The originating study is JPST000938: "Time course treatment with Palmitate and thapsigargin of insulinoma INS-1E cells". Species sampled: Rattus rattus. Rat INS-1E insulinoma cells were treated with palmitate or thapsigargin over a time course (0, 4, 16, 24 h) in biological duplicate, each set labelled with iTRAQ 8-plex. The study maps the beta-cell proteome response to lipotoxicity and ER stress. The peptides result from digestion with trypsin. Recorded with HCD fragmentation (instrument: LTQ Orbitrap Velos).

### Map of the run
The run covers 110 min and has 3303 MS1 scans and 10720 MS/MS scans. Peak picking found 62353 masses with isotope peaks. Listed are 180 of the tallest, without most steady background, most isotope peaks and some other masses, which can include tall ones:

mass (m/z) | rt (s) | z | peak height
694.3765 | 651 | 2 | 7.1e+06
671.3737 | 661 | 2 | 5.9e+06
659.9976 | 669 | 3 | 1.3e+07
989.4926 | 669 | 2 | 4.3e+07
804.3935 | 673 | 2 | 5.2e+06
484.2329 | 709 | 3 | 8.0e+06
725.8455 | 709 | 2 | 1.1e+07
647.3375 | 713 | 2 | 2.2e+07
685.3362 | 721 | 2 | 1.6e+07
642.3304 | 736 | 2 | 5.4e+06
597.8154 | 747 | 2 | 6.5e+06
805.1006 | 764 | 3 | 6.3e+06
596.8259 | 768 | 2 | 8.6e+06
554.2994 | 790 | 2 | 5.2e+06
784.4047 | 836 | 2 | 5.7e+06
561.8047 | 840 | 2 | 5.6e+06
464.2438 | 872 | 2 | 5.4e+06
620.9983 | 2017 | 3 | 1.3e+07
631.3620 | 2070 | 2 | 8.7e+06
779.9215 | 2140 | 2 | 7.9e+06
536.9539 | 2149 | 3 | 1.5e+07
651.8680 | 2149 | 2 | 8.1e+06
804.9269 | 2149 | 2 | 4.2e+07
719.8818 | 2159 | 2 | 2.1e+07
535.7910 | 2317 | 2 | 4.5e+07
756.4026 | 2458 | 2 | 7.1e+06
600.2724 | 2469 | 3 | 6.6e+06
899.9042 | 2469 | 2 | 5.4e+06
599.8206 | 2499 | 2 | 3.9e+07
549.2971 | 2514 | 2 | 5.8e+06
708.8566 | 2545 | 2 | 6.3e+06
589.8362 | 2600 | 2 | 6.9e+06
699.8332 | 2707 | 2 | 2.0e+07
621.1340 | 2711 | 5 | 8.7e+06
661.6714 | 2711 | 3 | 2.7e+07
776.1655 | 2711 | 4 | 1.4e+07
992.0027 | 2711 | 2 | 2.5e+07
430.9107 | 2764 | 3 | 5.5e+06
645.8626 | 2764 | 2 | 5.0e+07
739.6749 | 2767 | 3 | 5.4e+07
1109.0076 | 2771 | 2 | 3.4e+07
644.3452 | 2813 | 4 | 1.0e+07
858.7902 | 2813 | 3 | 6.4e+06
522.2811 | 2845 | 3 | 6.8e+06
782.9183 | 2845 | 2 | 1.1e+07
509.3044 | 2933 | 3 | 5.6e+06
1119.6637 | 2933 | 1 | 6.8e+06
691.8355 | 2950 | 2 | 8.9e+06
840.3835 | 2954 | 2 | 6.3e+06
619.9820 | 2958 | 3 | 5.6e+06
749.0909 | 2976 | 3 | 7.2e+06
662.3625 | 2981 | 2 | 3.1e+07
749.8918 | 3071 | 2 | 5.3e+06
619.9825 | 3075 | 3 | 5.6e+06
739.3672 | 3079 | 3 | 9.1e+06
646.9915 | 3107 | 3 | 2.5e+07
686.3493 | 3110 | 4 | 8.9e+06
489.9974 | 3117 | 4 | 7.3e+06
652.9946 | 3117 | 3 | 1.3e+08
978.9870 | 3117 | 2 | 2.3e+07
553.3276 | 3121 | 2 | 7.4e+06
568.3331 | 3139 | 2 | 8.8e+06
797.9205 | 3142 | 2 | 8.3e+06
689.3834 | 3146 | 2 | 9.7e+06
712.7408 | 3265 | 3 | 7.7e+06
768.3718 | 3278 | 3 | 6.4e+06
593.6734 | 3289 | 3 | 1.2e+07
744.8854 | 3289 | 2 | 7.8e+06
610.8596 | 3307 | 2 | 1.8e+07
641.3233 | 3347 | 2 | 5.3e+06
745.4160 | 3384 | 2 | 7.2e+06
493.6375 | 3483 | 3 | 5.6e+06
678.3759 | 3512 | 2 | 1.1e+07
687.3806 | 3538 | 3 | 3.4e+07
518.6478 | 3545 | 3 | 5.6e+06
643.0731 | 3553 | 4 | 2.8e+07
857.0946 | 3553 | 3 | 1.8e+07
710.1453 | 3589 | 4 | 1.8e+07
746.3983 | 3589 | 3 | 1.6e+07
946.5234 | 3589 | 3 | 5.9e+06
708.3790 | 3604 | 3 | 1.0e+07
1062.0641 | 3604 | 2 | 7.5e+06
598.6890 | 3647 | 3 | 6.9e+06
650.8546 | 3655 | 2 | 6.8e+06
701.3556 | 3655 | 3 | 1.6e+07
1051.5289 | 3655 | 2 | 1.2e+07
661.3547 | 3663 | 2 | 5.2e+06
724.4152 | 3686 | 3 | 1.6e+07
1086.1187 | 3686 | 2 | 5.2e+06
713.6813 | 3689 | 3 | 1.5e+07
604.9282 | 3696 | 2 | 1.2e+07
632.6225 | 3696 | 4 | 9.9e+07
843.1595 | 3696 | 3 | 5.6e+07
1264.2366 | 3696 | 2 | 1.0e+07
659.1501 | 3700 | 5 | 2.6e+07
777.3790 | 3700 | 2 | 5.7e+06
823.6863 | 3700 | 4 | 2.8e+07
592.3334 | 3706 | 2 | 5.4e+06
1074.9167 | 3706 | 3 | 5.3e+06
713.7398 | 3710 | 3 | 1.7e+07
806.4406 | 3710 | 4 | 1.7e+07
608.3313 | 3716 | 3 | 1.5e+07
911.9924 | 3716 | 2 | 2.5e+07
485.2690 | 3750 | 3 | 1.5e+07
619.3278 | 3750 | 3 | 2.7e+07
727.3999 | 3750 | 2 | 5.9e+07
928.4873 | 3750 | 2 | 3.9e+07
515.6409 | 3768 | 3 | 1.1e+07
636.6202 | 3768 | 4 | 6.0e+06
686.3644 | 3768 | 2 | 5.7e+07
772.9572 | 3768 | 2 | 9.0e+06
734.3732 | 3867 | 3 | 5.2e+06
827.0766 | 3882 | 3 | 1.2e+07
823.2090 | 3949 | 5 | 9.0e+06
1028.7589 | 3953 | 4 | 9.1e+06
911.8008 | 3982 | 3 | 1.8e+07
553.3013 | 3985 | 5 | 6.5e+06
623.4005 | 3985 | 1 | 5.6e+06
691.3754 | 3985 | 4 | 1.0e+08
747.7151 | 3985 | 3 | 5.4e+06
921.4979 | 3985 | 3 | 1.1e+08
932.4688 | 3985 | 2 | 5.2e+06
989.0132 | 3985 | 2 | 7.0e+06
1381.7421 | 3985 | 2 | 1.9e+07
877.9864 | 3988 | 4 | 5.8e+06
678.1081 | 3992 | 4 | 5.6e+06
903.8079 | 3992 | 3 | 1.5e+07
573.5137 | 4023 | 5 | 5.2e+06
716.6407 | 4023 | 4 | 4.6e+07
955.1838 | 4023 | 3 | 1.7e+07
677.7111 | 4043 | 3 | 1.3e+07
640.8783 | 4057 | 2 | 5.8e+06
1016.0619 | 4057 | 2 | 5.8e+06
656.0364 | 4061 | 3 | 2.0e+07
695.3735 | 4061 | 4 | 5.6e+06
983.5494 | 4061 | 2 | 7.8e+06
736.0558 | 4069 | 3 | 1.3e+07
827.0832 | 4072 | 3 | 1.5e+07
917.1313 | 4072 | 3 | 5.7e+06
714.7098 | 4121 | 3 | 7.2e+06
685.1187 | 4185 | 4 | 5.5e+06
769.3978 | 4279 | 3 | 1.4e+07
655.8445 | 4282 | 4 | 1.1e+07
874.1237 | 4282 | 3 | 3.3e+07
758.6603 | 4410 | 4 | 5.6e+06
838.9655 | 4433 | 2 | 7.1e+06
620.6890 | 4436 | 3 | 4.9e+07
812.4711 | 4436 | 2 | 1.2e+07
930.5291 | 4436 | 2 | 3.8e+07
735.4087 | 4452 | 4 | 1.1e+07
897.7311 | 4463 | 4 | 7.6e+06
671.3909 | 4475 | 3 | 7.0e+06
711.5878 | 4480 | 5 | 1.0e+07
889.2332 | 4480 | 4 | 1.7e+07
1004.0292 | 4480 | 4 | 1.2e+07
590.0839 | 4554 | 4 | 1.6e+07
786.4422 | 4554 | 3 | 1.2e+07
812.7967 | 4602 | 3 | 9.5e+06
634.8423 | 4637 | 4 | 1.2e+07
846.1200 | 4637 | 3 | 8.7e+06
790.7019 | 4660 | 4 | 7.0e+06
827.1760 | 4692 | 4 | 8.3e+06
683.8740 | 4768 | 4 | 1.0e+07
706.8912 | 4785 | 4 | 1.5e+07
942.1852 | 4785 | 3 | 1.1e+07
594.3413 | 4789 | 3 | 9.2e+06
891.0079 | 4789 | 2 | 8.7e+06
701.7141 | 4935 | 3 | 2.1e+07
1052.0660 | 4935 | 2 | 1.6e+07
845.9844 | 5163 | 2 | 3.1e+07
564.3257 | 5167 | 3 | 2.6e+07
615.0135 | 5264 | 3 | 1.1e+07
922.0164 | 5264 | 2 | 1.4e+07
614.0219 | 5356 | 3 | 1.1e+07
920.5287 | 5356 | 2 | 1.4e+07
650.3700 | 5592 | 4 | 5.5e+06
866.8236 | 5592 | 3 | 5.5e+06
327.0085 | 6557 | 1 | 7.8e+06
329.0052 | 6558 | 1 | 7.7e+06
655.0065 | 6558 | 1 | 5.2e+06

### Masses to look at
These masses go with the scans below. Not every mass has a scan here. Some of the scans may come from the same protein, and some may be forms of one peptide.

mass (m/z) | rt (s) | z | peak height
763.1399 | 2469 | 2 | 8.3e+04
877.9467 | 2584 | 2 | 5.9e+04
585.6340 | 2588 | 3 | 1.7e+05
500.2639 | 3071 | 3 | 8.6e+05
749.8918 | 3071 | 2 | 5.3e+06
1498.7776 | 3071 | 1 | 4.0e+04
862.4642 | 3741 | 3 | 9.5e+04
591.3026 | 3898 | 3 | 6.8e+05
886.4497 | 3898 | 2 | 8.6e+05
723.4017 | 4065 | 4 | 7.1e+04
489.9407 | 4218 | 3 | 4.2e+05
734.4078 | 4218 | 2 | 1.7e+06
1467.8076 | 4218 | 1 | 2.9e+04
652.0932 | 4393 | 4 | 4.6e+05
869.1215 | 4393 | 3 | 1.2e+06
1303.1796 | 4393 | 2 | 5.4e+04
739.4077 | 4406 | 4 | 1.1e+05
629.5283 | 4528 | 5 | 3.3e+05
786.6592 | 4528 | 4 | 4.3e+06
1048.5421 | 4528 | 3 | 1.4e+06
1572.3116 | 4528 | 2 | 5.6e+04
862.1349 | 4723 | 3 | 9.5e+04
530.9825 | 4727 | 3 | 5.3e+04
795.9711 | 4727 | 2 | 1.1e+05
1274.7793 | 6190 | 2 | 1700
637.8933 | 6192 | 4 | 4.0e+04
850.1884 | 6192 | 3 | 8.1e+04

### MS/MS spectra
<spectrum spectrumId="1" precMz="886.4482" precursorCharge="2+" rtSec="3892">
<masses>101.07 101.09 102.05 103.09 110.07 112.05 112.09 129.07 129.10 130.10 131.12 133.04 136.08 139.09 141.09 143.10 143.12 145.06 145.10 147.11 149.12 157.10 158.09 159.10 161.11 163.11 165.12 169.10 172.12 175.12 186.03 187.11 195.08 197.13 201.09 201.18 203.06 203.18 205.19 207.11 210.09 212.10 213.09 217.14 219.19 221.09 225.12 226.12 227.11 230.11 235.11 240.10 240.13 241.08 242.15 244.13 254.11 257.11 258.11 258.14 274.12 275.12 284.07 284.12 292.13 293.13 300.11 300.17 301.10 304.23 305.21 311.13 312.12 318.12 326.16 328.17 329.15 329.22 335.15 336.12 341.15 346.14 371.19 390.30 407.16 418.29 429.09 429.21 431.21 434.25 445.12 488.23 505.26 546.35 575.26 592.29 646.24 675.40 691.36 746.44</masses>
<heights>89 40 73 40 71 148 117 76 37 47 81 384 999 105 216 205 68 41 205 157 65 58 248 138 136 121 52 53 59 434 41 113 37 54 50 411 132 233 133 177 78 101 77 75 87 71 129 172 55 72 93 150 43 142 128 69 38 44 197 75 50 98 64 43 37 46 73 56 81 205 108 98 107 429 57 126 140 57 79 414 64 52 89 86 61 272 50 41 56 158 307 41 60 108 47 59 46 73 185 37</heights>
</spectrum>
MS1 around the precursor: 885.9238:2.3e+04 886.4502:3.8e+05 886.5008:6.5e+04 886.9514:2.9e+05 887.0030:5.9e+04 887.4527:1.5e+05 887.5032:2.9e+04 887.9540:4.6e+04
First choice: (itraq8)-IQEAYGDVSGLC(cam)R (99%)
From: Plasma membrane calcium-transporting ATPase 3 (Atp2b3, Q64568, Rattus norvegicus)
What each peak is: immonium Q (101.07), immonium E (102.05), immonium R-NH3 (112.09), immonium C(cam) (133.04), immonium Y (136.08), y1-NH3 (158.09), y1 (175.12), int(VSG-H2O) (226.12), int(SGL-H2O) (240.13), int(VSG) (244.13), int(SGL) (258.14), int(AYG) (292.13), tag ion (305.21), int(QEA-H2O) (311.13), y2-NH3 (318.12), int(QEA) (329.15), y2 (335.15), int(YGD) (336.12), a1 (390.30), b1 (418.29), y3-NH3 (431.21), y4-NH3 (488.23), y4 (505.26), b2 (546.35), y5-NH3 (575.26), y5 (592.29), b3 (675.40), y6 (691.36), b4 (746.44)

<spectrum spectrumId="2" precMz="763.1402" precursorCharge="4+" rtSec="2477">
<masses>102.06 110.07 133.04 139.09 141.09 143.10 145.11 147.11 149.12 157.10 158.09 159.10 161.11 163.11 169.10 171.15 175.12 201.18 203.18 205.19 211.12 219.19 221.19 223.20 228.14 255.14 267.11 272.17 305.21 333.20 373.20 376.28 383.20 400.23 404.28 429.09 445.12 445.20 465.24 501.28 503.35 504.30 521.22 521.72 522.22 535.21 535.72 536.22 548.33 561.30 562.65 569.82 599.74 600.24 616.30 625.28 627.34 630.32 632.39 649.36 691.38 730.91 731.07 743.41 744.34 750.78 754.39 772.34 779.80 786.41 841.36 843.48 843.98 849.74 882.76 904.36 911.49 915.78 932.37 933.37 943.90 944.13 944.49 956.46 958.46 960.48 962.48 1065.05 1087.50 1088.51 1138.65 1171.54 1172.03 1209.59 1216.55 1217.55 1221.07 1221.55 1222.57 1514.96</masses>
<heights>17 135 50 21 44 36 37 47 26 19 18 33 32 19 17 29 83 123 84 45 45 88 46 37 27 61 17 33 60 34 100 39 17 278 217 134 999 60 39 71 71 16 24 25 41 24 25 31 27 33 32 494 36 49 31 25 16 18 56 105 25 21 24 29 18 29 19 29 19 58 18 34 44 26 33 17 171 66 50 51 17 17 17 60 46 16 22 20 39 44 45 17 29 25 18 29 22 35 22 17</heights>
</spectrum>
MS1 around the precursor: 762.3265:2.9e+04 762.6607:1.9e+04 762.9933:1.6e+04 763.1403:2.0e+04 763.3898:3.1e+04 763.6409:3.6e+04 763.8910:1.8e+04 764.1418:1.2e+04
First choice: no reliable match

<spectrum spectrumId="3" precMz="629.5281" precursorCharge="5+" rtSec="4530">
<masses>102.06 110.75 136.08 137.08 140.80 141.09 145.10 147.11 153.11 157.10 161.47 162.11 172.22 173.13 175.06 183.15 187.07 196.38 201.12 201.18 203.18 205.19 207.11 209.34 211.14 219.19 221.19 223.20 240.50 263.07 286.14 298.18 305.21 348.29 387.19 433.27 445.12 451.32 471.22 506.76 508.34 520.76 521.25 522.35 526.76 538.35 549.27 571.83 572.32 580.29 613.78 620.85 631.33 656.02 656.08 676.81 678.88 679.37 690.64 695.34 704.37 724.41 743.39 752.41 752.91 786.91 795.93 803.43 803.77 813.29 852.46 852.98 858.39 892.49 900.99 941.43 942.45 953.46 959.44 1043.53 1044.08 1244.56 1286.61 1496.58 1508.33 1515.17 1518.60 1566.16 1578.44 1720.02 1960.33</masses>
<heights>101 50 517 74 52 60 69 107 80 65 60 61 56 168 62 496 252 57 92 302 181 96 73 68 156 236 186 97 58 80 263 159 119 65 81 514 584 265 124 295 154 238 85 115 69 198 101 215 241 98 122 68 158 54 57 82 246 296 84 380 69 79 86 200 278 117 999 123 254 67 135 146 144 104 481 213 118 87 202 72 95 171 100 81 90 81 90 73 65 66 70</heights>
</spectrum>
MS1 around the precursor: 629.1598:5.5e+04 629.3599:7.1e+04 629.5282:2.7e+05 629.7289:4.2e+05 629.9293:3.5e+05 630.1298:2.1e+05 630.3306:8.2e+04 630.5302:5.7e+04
First choice: (itraq8)-QM(ox)DYTVGEVPISFVDRVYGESK(itraq8) (99%)
From: Dolichol-phosphate mannosyltransferase subunit 1 (Dpm1, A6JXN5, Rattus norvegicus)
What each peak is: immonium E (102.06), immonium Y (136.08), int(VGE) (286.14), int(PIS) (298.18), tag ion (305.21), int(TVGE) (387.19), b1 (433.27), y1 (451.32), y2 (538.35), y7++ (571.83), y7++ iso1 (572.32), b2 (580.29), y8-NH3++ (620.85), b3-CH4SO (631.33), y9++ (678.88), y9++ iso1 (679.37), b3 (695.34), y4 (724.41), y10-H2O++ (743.39), y10++ (752.41), y10++ iso1 (752.91), y11-H2O++ (786.91), y11++ (795.93), y12++ (852.46), b4 (858.39), y13-NH3++ (892.49), y13++ (900.99), b5-H2O (941.43), b5-NH3 (942.45), b5 (959.44), y16++ (1043.53), b8 (1244.56)

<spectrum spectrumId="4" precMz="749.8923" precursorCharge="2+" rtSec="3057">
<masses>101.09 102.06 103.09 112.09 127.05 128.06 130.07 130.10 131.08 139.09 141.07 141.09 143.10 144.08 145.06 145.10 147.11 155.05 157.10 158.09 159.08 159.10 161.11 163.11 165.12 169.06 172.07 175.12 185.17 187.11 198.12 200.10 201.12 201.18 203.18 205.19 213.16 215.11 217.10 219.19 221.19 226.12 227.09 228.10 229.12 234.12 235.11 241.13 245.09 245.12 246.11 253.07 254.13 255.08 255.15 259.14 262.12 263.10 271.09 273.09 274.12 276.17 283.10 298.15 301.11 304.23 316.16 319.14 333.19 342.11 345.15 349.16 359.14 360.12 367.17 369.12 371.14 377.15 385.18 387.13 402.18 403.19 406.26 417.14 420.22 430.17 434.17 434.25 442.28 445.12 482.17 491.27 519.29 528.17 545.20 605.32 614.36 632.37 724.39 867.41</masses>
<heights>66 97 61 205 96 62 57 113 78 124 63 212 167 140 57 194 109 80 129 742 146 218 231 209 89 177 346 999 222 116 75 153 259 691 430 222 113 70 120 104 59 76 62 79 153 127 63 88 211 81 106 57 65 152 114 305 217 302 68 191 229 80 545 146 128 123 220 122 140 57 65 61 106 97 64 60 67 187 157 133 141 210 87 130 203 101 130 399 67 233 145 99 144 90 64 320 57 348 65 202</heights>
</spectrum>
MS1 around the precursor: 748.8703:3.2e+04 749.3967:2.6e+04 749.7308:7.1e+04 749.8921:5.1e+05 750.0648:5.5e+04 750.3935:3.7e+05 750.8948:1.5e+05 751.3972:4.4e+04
First choice: (itraq8)-EGNFDIVSGTR (99%)
From: Dolichol-phosphate mannosyltransferase subunit 1 (Dpm1, A6JXN5, Rattus norvegicus)
What each peak is: immonium E (102.06), immonium R-NH3 (112.09), y1-NH3 (158.09), y1 (175.12), int(SGT-H2O) (228.10), int(SGT) (246.11), y2-NH3 (259.14), y2 (276.17), y3-NH3 (316.16), int(GNF) (319.14), y3 (333.19), int(NFD) (377.15), y4-NH3 (403.19), a1 (406.26), y4 (420.22), int(GNFD) (434.17), b1 (434.25), b2 (491.27), y5 (519.29), b3 (605.32), y6-H2O (614.36), y6 (632.37), b5 (867.41)

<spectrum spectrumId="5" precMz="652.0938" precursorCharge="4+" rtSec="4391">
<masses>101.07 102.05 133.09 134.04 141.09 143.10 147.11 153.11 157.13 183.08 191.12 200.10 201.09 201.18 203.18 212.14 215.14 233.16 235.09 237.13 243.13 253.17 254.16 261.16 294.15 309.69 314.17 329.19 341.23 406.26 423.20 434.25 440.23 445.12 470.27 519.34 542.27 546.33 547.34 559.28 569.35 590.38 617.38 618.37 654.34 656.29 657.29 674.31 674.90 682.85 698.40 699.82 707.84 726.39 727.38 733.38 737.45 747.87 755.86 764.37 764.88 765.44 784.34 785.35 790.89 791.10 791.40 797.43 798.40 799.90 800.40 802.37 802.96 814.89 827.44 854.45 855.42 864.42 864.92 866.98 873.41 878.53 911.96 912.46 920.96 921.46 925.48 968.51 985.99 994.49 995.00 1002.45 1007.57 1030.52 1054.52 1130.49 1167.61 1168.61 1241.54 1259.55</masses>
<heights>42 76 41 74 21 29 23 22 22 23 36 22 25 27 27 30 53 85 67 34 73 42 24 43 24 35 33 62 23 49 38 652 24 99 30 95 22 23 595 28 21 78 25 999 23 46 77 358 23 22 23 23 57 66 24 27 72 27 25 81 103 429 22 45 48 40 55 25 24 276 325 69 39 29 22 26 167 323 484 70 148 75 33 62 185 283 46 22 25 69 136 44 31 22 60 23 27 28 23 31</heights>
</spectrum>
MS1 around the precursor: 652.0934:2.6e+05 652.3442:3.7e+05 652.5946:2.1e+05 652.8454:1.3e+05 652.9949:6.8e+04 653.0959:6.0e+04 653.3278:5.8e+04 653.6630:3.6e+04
First choice: (itraq8)-ELAFLEALRQQEAQPRGETD (99%)
From: Ethanolamine-phosphate cytidylyltransferase (Pcyt2, O88637, Rattus norvegicus)
What each peak is: immonium Q (101.07), immonium E (102.05), y1 (134.04), int(EA-H2O) (183.08), int(AQ) (200.10), int(EA) (201.09), int(LE-CO) (215.14), int(FL-CO) (233.16), y2 (235.09), int(LE) (243.13), int(PR) (254.16), int(FL) (261.16), int(LEA) (314.17), int(ALR) (341.23), a1 (406.26), b1 (434.25), int(PRGE) (440.23), int(EALR) (470.27), a2 (519.34), int(RQQE) (542.27), b2 (547.34), a3 (590.38), b3 (618.37), y6-H2O (656.29), y6-NH3 (657.29), y6 (674.31), y12++ (707.84), a4 (737.45), y13-NH3++ (755.86), y13++ (764.37), y13++ iso1 (764.88), b4 (765.44), y7-NH3 (785.35), y14-H2O++ (790.89), b18+++ (791.10), y14-H2O++ iso1 (791.40), y14++ (799.90), y14++ iso1 (800.40), y7 (802.37), y15++ (864.42), y15++ iso1 (864.92), b12++ (866.98), y8 (873.41), b5 (878.53), y16-H2O++ (911.96), y16-H2O++ iso1 (912.46), y16++ (920.96), y16++ iso1 (921.46), y17++ (994.49), y17++ iso1 (995.00), y9 (1002.45), b6 (1007.57), y11-NH3 (1241.54)

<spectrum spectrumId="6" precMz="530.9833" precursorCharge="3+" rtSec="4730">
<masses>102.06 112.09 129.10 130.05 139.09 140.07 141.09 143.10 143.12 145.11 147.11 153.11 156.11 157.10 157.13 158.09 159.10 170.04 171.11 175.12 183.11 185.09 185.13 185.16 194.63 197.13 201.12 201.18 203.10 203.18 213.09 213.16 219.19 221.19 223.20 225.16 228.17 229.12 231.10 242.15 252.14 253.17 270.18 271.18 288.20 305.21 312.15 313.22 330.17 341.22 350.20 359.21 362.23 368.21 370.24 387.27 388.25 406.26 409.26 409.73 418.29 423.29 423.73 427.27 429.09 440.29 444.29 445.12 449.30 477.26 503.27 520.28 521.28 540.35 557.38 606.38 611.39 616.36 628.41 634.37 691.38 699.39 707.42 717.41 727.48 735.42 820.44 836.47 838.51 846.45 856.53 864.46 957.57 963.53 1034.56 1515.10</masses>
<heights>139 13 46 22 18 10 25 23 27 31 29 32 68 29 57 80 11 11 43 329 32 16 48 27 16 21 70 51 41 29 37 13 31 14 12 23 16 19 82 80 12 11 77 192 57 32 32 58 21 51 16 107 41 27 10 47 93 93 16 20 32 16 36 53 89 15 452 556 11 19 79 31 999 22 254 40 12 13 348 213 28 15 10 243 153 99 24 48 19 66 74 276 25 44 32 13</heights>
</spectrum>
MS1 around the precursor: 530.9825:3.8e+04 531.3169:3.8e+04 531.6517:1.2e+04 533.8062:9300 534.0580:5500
First choice: (itraq8)-TDITEVALGVLR (99%)
From: NADPH:adrenodoxin oxidoreductase, mitochondrial (Fdxr, P56522, Rattus norvegicus)
What each peak is: immonium E (102.06), immonium R-NH3 (112.09), int(GV-CO) (129.10), int(VA-CO) (143.12), int(GV) (157.10), int(AL-CO) (157.13), y1-NH3 (158.09), int(VA) (171.11), y1 (175.12), int(AL) (185.13), int(VL-CO) (185.16), int(DI-CO) (201.12), int(TE-CO) (203.10), int(TE-H2O) (213.09), int(VL) (213.16), int(DI) (229.12), int(TE) (231.10), int(ALG) (242.15), int(LGV) (270.18), y2-NH3 (271.18), y2 (288.20), tag ion (305.21), int(DIT-H2O) (312.15), int(DIT) (330.17), int(VALG) (341.22), y3-NH3 (370.24), y3 (387.27), b1 (406.26), y4-NH3 (427.27), y4 (444.29), b2-H2O (503.27), b2 (521.28), y5-NH3 (540.35), y5 (557.38), a3 (606.38), y6-NH3 (611.39), b3-H2O (616.36), y6 (628.41), b3 (634.37), a4 (707.42), b4-H2O (717.41), y7 (727.48), b4 (735.42), a5 (836.47), y8-H2O (838.51), b5-H2O (846.45), y8 (856.53), b5 (864.46), y9 (957.57), b6 (963.53), b7 (1034.56)

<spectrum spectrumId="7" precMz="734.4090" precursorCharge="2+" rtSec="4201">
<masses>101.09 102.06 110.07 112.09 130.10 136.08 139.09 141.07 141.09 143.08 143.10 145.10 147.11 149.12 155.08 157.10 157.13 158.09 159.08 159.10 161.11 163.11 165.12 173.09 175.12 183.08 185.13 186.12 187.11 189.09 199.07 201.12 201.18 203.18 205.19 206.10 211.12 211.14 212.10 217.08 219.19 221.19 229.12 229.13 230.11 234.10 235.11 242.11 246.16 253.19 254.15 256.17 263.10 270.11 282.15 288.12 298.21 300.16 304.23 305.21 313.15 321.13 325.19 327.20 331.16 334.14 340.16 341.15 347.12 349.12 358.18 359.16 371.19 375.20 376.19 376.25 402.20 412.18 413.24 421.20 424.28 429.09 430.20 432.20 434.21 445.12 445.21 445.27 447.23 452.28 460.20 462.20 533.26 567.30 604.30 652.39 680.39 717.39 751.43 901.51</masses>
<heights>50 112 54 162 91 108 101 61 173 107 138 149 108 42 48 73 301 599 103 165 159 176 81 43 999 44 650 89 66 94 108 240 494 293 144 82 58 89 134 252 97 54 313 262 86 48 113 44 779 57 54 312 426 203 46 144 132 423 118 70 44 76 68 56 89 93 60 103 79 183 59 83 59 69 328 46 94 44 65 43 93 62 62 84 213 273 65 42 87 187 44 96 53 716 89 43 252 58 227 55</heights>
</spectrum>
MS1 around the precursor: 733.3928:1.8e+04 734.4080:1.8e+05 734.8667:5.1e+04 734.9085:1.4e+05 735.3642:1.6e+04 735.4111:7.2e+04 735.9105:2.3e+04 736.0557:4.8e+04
First choice: (itraq8)-FDLALAASEAR (99%)
From: RNA polymerase-associated protein CTR9 homolog (Ctr9, G3V897, Rattus norvegicus)
What each peak is: immonium E (102.06), immonium R-NH3 (112.09), y1-NH3 (158.09), y1 (175.12), int(AAS-H2O) (212.10), y2-NH3 (229.13), int(AAS) (230.11), y2 (246.16), int(ALA) (256.17), int(ASE-H2O) (270.11), int(ASE) (288.12), int(LAL) (298.21), int(DLA) (300.16), tag ion (305.21), int(ALAA) (327.20), y3-NH3 (358.18), int(AASE) (359.16), y3 (375.20), int(DLAL) (413.24), a1 (424.28), y4-NH3 (445.21), b1 (452.28), y5 (533.26), b2 (567.30), y6 (604.30), a3 (652.39), b3 (680.39), y7 (717.39), b4 (751.43), y9 (901.51)

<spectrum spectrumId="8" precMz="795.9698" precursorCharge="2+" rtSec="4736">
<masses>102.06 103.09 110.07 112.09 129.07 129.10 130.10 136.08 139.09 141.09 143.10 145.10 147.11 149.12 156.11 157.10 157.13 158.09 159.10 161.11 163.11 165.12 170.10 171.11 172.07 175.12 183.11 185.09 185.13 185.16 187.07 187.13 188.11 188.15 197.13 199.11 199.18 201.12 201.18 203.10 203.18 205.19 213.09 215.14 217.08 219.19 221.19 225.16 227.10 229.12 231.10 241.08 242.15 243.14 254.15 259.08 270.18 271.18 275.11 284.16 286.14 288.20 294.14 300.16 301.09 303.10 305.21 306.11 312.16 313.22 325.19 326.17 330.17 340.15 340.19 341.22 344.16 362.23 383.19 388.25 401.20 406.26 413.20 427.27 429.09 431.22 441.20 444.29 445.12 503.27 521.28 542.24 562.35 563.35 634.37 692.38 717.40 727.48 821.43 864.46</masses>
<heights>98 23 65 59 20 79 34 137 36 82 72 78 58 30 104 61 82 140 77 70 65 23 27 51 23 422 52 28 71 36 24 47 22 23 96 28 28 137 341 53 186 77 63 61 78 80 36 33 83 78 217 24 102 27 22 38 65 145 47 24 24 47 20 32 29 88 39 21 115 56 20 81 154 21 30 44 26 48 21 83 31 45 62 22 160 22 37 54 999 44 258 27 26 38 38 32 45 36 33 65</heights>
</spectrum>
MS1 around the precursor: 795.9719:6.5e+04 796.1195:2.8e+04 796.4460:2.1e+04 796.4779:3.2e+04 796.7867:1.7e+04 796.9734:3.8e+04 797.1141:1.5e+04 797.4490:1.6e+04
The same neutral mass as scan 6, at another charge and at about the same time. Shared peaks include that scan's b1, b2, b3, b5, y1, y2, y4 and y7.
First choice: (itraq8)-TDITEVALGVLR (99%)
From: NADPH:adrenodoxin oxidoreductase, mitochondrial (Fdxr, P56522, Rattus norvegicus)
What each peak is: immonium E (102.06), immonium R-NH3 (112.09), y1-NH3 (158.09), y1 (175.12), y2-NH3 (271.18), y2 (288.20), tag ion (305.21), b1 (406.26), y4-NH3 (427.27), y4 (444.29), b2-H2O (503.27), b2 (521.28), b3 (634.37), b4-H2O (717.40), y7 (727.48), b5 (864.46)

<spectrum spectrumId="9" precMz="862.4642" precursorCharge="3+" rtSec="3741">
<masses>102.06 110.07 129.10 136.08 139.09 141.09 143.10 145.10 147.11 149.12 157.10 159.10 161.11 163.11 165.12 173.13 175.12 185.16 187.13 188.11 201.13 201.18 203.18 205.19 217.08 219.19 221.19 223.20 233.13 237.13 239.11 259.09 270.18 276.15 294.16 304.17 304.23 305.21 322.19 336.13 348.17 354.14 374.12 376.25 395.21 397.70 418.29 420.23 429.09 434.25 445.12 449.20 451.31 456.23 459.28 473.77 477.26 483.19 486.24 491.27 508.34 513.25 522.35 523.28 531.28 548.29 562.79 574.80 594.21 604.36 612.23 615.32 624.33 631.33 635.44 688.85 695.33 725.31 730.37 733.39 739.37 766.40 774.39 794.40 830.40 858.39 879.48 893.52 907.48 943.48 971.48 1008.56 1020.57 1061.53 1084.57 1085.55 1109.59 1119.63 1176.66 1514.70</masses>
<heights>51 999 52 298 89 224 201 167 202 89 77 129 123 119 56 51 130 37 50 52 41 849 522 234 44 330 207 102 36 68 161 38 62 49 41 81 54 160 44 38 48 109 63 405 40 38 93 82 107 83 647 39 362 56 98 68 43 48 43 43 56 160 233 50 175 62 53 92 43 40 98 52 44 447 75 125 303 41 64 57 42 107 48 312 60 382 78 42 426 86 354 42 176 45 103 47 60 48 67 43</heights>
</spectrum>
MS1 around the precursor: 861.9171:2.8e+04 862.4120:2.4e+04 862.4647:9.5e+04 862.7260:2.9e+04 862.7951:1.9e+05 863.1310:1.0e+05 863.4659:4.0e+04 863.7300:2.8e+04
First choice: (itraq8)-AM(ox)GDYLIVGVHTDEEIAK(itraq8) (99%)
From: Ethanolamine-phosphate cytidylyltransferase (Pcyt2, O88637, Rattus norvegicus)
What each peak is: immonium E (102.06), immonium H (110.07), immonium Y (136.08), int(IVG) (270.18), int(GVH) (294.16), tag ion (305.21), int(HTD-H2O) (336.13), int(HTD) (354.14), int(DEE) (374.12), b1 (376.25), int(GVHT) (395.21), int(GDYL) (449.20), y1 (451.31), b2-CH4SO (459.28), int(HTDE) (483.19), y2 (522.35), b2 (523.28), y8-NH3++ (615.32), b4-CH4SO (631.33), y3 (635.44), b4 (695.33), b5-CH4SO (794.40), a5 (830.40), b5 (858.39), y5 (893.52), b6-CH4SO (907.48), a6 (943.48), b6 (971.48), y6 (1008.56), b7-CH4SO (1020.57), b7 (1084.57), y7 (1109.59), b8-CH4SO (1119.63), b9-CH4SO (1176.66)

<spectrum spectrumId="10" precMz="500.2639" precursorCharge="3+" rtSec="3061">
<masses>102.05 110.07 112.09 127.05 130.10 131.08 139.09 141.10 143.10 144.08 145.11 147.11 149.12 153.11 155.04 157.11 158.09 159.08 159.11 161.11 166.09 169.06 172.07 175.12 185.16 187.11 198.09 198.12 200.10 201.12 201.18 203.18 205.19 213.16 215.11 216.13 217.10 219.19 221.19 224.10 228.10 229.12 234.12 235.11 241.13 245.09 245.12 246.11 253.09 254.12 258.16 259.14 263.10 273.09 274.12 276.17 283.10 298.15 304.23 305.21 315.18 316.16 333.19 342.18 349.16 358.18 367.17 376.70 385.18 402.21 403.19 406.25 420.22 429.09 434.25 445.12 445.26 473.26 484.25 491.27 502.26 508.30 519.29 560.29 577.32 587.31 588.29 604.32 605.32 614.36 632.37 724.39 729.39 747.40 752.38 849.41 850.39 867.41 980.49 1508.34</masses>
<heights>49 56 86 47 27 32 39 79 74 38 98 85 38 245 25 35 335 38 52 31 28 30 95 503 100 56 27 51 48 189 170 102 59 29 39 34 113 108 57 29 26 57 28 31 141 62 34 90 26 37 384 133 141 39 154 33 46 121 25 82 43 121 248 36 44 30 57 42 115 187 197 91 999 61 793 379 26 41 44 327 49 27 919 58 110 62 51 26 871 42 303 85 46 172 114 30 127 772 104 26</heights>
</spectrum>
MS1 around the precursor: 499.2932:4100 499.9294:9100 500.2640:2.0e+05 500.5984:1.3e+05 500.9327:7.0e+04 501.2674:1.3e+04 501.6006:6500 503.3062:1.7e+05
The same neutral mass as scan 4, at another charge and at about the same time. The peaks in common include that scan's b3, b5, y1, y2, y3, y4, y5 and y6.
First choice: (itraq8)-EGNFDIVSGTR (99%)
From: Dolichol-phosphate mannosyltransferase subunit 1 (Dpm1, A6JXN5, Rattus norvegicus)
What each peak is: immonium E (102.05), immonium R-NH3 (112.09), int(GT-CO) (131.08), int(GN-CO) (144.08), y1-H2O (157.11), y1-NH3 (158.09), int(GT) (159.08), int(VS-CO) (159.11), int(GN) (172.07), y1 (175.12), int(IV-CO) (185.16), int(VS) (187.11), int(DI-CO) (201.12), int(IV) (213.16), int(SGT-H2O) (228.10), int(DI) (229.12), int(FD-CO) (235.11), int(SGT) (246.11), y2-H2O (258.16), y2-NH3 (259.14), int(FD) (263.10), y2 (276.17), tag ion (305.21), y3-H2O (315.18), y3-NH3 (316.16), y3 (333.19), y4-H2O (402.21), y4-NH3 (403.19), a1 (406.25), y4 (420.22), b1 (434.25), b2-H2O (473.26), b2 (491.27), y5-NH3 (502.26), y5 (519.29), a3 (577.32), b3-H2O (587.31), b3-NH3 (588.29), b3 (605.32), y6-H2O (614.36), y6 (632.37), a4 (724.39), y7-H2O (729.39), y7 (747.40), b4 (752.38), b5-H2O (849.41), b5-NH3 (850.39), b5 (867.41), b6 (980.49)

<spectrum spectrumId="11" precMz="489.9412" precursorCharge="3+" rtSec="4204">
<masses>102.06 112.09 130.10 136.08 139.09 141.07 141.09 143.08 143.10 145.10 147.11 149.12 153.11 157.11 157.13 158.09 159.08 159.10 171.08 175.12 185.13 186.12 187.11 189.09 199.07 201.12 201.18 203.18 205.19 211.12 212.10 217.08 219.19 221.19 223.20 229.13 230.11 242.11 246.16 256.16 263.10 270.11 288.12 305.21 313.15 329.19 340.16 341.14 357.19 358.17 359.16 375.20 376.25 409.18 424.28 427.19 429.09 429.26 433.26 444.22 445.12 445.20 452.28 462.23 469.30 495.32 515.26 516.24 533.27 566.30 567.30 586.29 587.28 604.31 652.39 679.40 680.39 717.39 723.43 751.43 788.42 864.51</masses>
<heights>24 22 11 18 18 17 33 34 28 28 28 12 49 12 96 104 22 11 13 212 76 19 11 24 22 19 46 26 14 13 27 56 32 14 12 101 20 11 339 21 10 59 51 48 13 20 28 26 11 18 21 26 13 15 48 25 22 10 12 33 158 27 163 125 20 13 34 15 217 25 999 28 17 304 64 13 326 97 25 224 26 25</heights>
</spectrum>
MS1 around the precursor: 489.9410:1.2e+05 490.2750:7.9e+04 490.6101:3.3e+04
Same neutral mass as scan 7, at another charge and at about the same time. The peaks in common include scan 7's b3, b4, y1, y2, y3, y5, y6 and y7.
First choice: (itraq8)-FDLALAASEAR (99%)
From: RNA polymerase-associated protein CTR9 homolog (Ctr9, G3V897, Rattus norvegicus)
What each peak is: immonium E (102.06), immonium R-NH3 (112.09), int(AS-H2O) (141.07), int(AA) (143.08), y1-H2O (157.11), int(LA-CO) (157.13), y1-NH3 (158.09), int(AS) (159.08), y1 (175.12), int(LA) (185.13), int(SE-CO) (189.09), int(SE-H2O) (199.07), int(AAS-H2O) (212.10), int(SE) (217.08), y2-NH3 (229.13), int(AAS) (230.11), y2 (246.16), int(ALA) (256.16), int(ASE-H2O) (270.11), int(ASE) (288.12), tag ion (305.21), y3-H2O (357.19), y3-NH3 (358.17), int(AASE) (359.16), y3 (375.20), a1 (424.28), y4-H2O (444.22), y4-NH3 (445.20), b1 (452.28), y4 (462.23), y5-H2O (515.26), y5-NH3 (516.24), y5 (533.27), b2 (567.30), y6-H2O (586.29), y6-NH3 (587.28), y6 (604.31), a3 (652.39), b3 (680.39), y7 (717.39), a4 (723.43), b4 (751.43), y8 (788.42), b5 (864.51)

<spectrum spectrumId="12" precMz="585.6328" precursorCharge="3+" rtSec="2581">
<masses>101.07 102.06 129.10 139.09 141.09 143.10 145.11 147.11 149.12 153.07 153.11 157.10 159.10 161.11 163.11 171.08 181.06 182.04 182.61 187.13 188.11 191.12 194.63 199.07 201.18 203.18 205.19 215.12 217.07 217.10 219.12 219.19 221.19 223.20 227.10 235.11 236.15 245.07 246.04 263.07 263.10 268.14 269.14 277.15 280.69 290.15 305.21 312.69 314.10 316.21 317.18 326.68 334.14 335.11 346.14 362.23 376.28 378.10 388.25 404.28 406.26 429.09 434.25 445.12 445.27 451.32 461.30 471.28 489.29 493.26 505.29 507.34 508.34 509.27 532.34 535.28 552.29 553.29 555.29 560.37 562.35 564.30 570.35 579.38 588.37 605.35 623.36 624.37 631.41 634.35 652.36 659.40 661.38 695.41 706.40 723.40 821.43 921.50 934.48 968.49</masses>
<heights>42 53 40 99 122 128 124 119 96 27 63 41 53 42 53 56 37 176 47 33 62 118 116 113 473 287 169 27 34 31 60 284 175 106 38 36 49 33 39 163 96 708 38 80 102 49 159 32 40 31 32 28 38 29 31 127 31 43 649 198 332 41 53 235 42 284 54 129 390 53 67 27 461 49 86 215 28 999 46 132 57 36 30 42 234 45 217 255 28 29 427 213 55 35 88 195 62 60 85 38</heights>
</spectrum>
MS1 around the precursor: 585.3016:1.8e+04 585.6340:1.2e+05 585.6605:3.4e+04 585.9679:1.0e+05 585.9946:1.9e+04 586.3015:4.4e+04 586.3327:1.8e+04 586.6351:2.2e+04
First choice: (itraq8)-TM(ox)VAFDM(ox)DGK(itraq8) (99%)
From: N-alpha-acetyltransferase 35, NatC auxiliary subunit (Naa35, Q6DKG0, Rattus norvegicus)
What each peak is: tag ion (305.21), int(AFD) (334.14), int(DM(ox)D) (378.10), b1 (406.26), y1 (451.32), b2-CH4SO (489.29), y2 (508.34), b2-H2O (535.28), b2 (553.29), precursor-CH4SO+++ (564.30), b3-CH4SO (588.37), y3-H2O (605.35), y3 (623.36), a3 (624.37), b3-H2O (634.35), b3 (652.36), b4-CH4SO (659.40), a4 (695.41), y4-CH4SO (706.40), b4 (723.40), y5-CH4SO (821.43), b6-CH4SO (921.50), y6-CH4SO (968.49)

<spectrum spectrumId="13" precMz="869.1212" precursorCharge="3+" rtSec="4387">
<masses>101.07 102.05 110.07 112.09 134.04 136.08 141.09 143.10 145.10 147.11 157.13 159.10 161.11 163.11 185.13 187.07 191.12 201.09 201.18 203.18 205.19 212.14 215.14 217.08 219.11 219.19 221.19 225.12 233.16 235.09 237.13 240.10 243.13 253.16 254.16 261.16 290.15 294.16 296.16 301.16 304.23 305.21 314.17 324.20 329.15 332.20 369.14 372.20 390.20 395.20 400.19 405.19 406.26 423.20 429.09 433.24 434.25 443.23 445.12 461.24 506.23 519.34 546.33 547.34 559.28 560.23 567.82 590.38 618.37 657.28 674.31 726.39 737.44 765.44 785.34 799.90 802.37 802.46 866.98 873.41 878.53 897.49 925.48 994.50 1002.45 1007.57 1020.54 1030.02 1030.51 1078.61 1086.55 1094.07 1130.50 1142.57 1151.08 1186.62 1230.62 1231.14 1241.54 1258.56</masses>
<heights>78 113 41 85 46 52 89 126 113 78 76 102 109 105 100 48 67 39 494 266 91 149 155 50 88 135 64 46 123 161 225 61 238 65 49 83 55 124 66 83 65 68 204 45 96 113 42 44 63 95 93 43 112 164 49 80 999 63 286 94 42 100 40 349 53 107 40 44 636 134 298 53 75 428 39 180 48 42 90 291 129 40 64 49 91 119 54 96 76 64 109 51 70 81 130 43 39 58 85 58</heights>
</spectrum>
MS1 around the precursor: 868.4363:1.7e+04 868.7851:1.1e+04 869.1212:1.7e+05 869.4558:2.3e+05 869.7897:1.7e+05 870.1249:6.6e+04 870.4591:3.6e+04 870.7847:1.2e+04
Same neutral mass as scan 5, at another charge and at about the same time. Shared peaks include scan 5's y1, y2, y6, y7, y8, y9, y14++ and y17++.
First choice: (itraq8)-ELAFLEALRQQEAQPRGETD (99%)
From: Ethanolamine-phosphate cytidylyltransferase (Pcyt2, O88637, Rattus norvegicus)
What each peak is: immonium Q (101.07), immonium E (102.05), immonium R-NH3 (112.09), y1 (134.04), int(LA-CO) (157.13), int(LA) (185.13), int(GE) (187.07), int(AF-CO) (191.12), int(EA) (201.09), int(LE-CO) (215.14), y2-H2O (217.08), int(AF) (219.11), int(LE-H2O) (225.12), int(FL-CO) (233.16), y2 (235.09), int(LE) (243.13), int(PR) (254.16), int(FL) (261.16), int(LEA-H2O) (296.16), tag ion (305.21), int(LEA) (314.17), y6-NH3++ (329.15), int(LAF) (332.20), int(FLE-H2O) (372.20), int(FLE) (390.20), a1 (406.26), b1 (434.25), int(AFLE) (461.24), a2 (519.34), b2 (547.34), y5-NH3 (560.23), a3 (590.38), b3 (618.37), y6-NH3 (657.28), y6 (674.31), a4 (737.44), b4 (765.44), y7-NH3 (785.34), y14++ (799.90), y7 (802.37), b11++ (802.46), b12++ (866.98), y8 (873.41), b5 (878.53), y17++ (994.50), y9 (1002.45), b6 (1007.57), y18++ (1030.02), y18++ iso1 (1030.51), b7 (1078.61), y19++ (1086.55), y10 (1130.50), y11-NH3 (1241.54), y11 (1258.56)

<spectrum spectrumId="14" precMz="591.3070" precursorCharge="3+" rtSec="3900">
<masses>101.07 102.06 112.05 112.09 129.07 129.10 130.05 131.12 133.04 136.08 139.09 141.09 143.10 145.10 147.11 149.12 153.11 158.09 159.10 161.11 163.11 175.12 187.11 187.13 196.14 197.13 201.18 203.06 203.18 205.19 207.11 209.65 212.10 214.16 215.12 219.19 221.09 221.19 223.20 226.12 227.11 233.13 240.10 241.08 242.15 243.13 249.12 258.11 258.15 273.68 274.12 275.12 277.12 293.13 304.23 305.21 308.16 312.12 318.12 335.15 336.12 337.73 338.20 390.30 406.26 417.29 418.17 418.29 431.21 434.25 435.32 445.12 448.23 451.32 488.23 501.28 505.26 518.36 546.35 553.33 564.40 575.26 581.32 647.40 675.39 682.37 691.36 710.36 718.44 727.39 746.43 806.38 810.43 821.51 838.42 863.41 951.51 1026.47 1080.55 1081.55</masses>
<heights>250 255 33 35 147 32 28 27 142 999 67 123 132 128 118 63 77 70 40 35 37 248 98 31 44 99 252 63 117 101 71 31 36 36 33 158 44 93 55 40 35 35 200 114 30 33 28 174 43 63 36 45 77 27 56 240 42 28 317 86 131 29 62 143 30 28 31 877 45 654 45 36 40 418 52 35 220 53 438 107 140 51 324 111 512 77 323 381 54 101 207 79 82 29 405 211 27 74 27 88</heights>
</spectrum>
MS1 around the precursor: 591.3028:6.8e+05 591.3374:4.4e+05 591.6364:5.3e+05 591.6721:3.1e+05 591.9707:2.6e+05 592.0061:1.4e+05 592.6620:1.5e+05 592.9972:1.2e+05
The same neutral mass as scan 1, at another charge and at about the same time. Recurring here: that scan's b1, b2, b3, b4, y1, y2, y4 and y6.
First choice: (itraq8)-IQEAYGDVSGLC(cam)R (90%)
From: Plasma membrane calcium-transporting ATPase 3 (Atp2b3, Q64568, Rattus norvegicus)
What each peak is: immonium Q (101.07), immonium E (102.06), immonium R-NH3 (112.09), immonium C(cam) (133.04), immonium Y (136.08), y1-NH3 (158.09), y1 (175.12), int(VS) (187.11), int(YG) (221.09), int(QE-H2O) (240.10), int(QE) (258.11), int(SGL) (258.15), int(LC(cam)) (274.12), tag ion (305.21), y2-NH3 (318.12), y2 (335.15), int(YGD) (336.12), a1 (390.30), b1 (418.29), y3-NH3 (431.21), y3 (448.23), y4-NH3 (488.23), y4 (505.26), a2 (518.36), b2 (546.35), y5-NH3 (575.26), a3 (647.40), b3 (675.39), y6 (691.36), a4 (718.44), b4 (746.43), y7 (806.38), y8 (863.41), y9 (1026.47), b7 (1081.55)

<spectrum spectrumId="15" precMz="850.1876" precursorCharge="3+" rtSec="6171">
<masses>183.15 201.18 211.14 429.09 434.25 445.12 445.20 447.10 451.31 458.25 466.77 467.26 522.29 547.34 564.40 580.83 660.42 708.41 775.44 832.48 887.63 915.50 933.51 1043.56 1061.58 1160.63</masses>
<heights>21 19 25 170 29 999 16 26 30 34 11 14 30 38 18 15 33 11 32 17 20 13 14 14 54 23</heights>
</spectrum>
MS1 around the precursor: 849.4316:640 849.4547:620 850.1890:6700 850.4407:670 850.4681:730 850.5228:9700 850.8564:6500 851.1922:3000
First choice: (itraq8)-ELLDGTQVLAAFVPLLLK(itraq8) (99%)
From: Condensin complex subunit 1 (Ncapd2, A6ILS7, Rattus norvegicus)
What each peak is: b1 (434.25), y1 (451.31), b2 (547.34), y2 (564.40), b3 (660.42), b4 (775.44), b5 (832.48), y5 (887.63), b6-H2O (915.50), b6 (933.51), b7-H2O (1043.56), b7 (1061.58), b8 (1160.63)

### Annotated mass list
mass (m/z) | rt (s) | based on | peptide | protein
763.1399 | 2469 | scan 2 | not assigned | -
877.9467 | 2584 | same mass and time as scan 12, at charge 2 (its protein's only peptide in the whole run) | (itraq8)-TM(ox)VAFDM(ox)DGK(itraq8) | Naa35 (rests on one peptide)
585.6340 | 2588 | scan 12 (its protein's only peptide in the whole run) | (itraq8)-TM(ox)VAFDM(ox)DGK(itraq8) | Naa35 (rests on one peptide)
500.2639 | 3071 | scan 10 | (itraq8)-EGNFDIVSGTR | Dpm1
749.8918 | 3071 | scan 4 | (itraq8)-EGNFDIVSGTR | Dpm1
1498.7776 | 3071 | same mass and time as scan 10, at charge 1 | (itraq8)-EGNFDIVSGTR | Dpm1
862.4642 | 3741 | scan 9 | (itraq8)-AM(ox)GDYLIVGVHTDEEIAK(itraq8) | Pcyt2
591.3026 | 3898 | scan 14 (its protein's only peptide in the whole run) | (itraq8)-IQEAYGDVSGLC(cam)R | Atp2b3 (rests on one peptide)
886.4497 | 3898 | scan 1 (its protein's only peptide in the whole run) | (itraq8)-IQEAYGDVSGLC(cam)R | Atp2b3 (rests on one peptide)
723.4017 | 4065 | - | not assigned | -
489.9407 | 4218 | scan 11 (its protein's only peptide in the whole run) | (itraq8)-FDLALAASEAR | Ctr9 (rests on one peptide)
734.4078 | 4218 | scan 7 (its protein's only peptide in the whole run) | (itraq8)-FDLALAASEAR | Ctr9 (rests on one peptide)
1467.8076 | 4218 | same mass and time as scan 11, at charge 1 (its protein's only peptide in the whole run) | (itraq8)-FDLALAASEAR | Ctr9 (rests on one peptide)
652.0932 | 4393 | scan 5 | (itraq8)-ELAFLEALRQQEAQPRGETD | Pcyt2
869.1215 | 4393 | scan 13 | (itraq8)-ELAFLEALRQQEAQPRGETD | Pcyt2
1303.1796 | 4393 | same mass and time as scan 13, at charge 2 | (itraq8)-ELAFLEALRQQEAQPRGETD | Pcyt2
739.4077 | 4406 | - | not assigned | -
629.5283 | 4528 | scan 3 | (itraq8)-QM(ox)DYTVGEVPISFVDRVYGESK(itraq8) | Dpm1
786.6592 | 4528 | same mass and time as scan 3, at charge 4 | (itraq8)-QM(ox)DYTVGEVPISFVDRVYGESK(itraq8) | Dpm1
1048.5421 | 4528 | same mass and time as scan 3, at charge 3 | (itraq8)-QM(ox)DYTVGEVPISFVDRVYGESK(itraq8) | Dpm1
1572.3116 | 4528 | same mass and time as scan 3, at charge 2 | (itraq8)-QM(ox)DYTVGEVPISFVDRVYGESK(itraq8) | Dpm1
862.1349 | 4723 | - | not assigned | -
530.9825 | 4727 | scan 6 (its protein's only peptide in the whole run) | (itraq8)-TDITEVALGVLR | Fdxr (rests on one peptide)
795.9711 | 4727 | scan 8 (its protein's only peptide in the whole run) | (itraq8)-TDITEVALGVLR | Fdxr (rests on one peptide)
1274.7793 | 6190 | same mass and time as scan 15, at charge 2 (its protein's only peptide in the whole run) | (itraq8)-ELLDGTQVLAAFVPLLLK(itraq8) | Ncapd2 (rests on one peptide)
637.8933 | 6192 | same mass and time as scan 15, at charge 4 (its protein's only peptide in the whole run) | (itraq8)-ELLDGTQVLAAFVPLLLK(itraq8) | Ncapd2 (rests on one peptide)
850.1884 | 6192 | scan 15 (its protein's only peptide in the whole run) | (itraq8)-ELLDGTQVLAAFVPLLLK(itraq8) | Ncapd2 (rests on one peptide)

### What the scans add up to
- Scans 3, 4 and 10: 2 peptides of Dolichol-phosphate mannosyltransferase subunit 1 (Dpm1, A6JXN5, Rattus norvegicus). These scans cover residues 137-147 and 219-240 of its 260 residues.
- Scans 5, 9 and 13: 2 peptides of Ethanolamine-phosphate cytidylyltransferase (Pcyt2, O88637, Rattus norvegicus). These scans cover residues 47-64 and 385-404 of its 404 residues.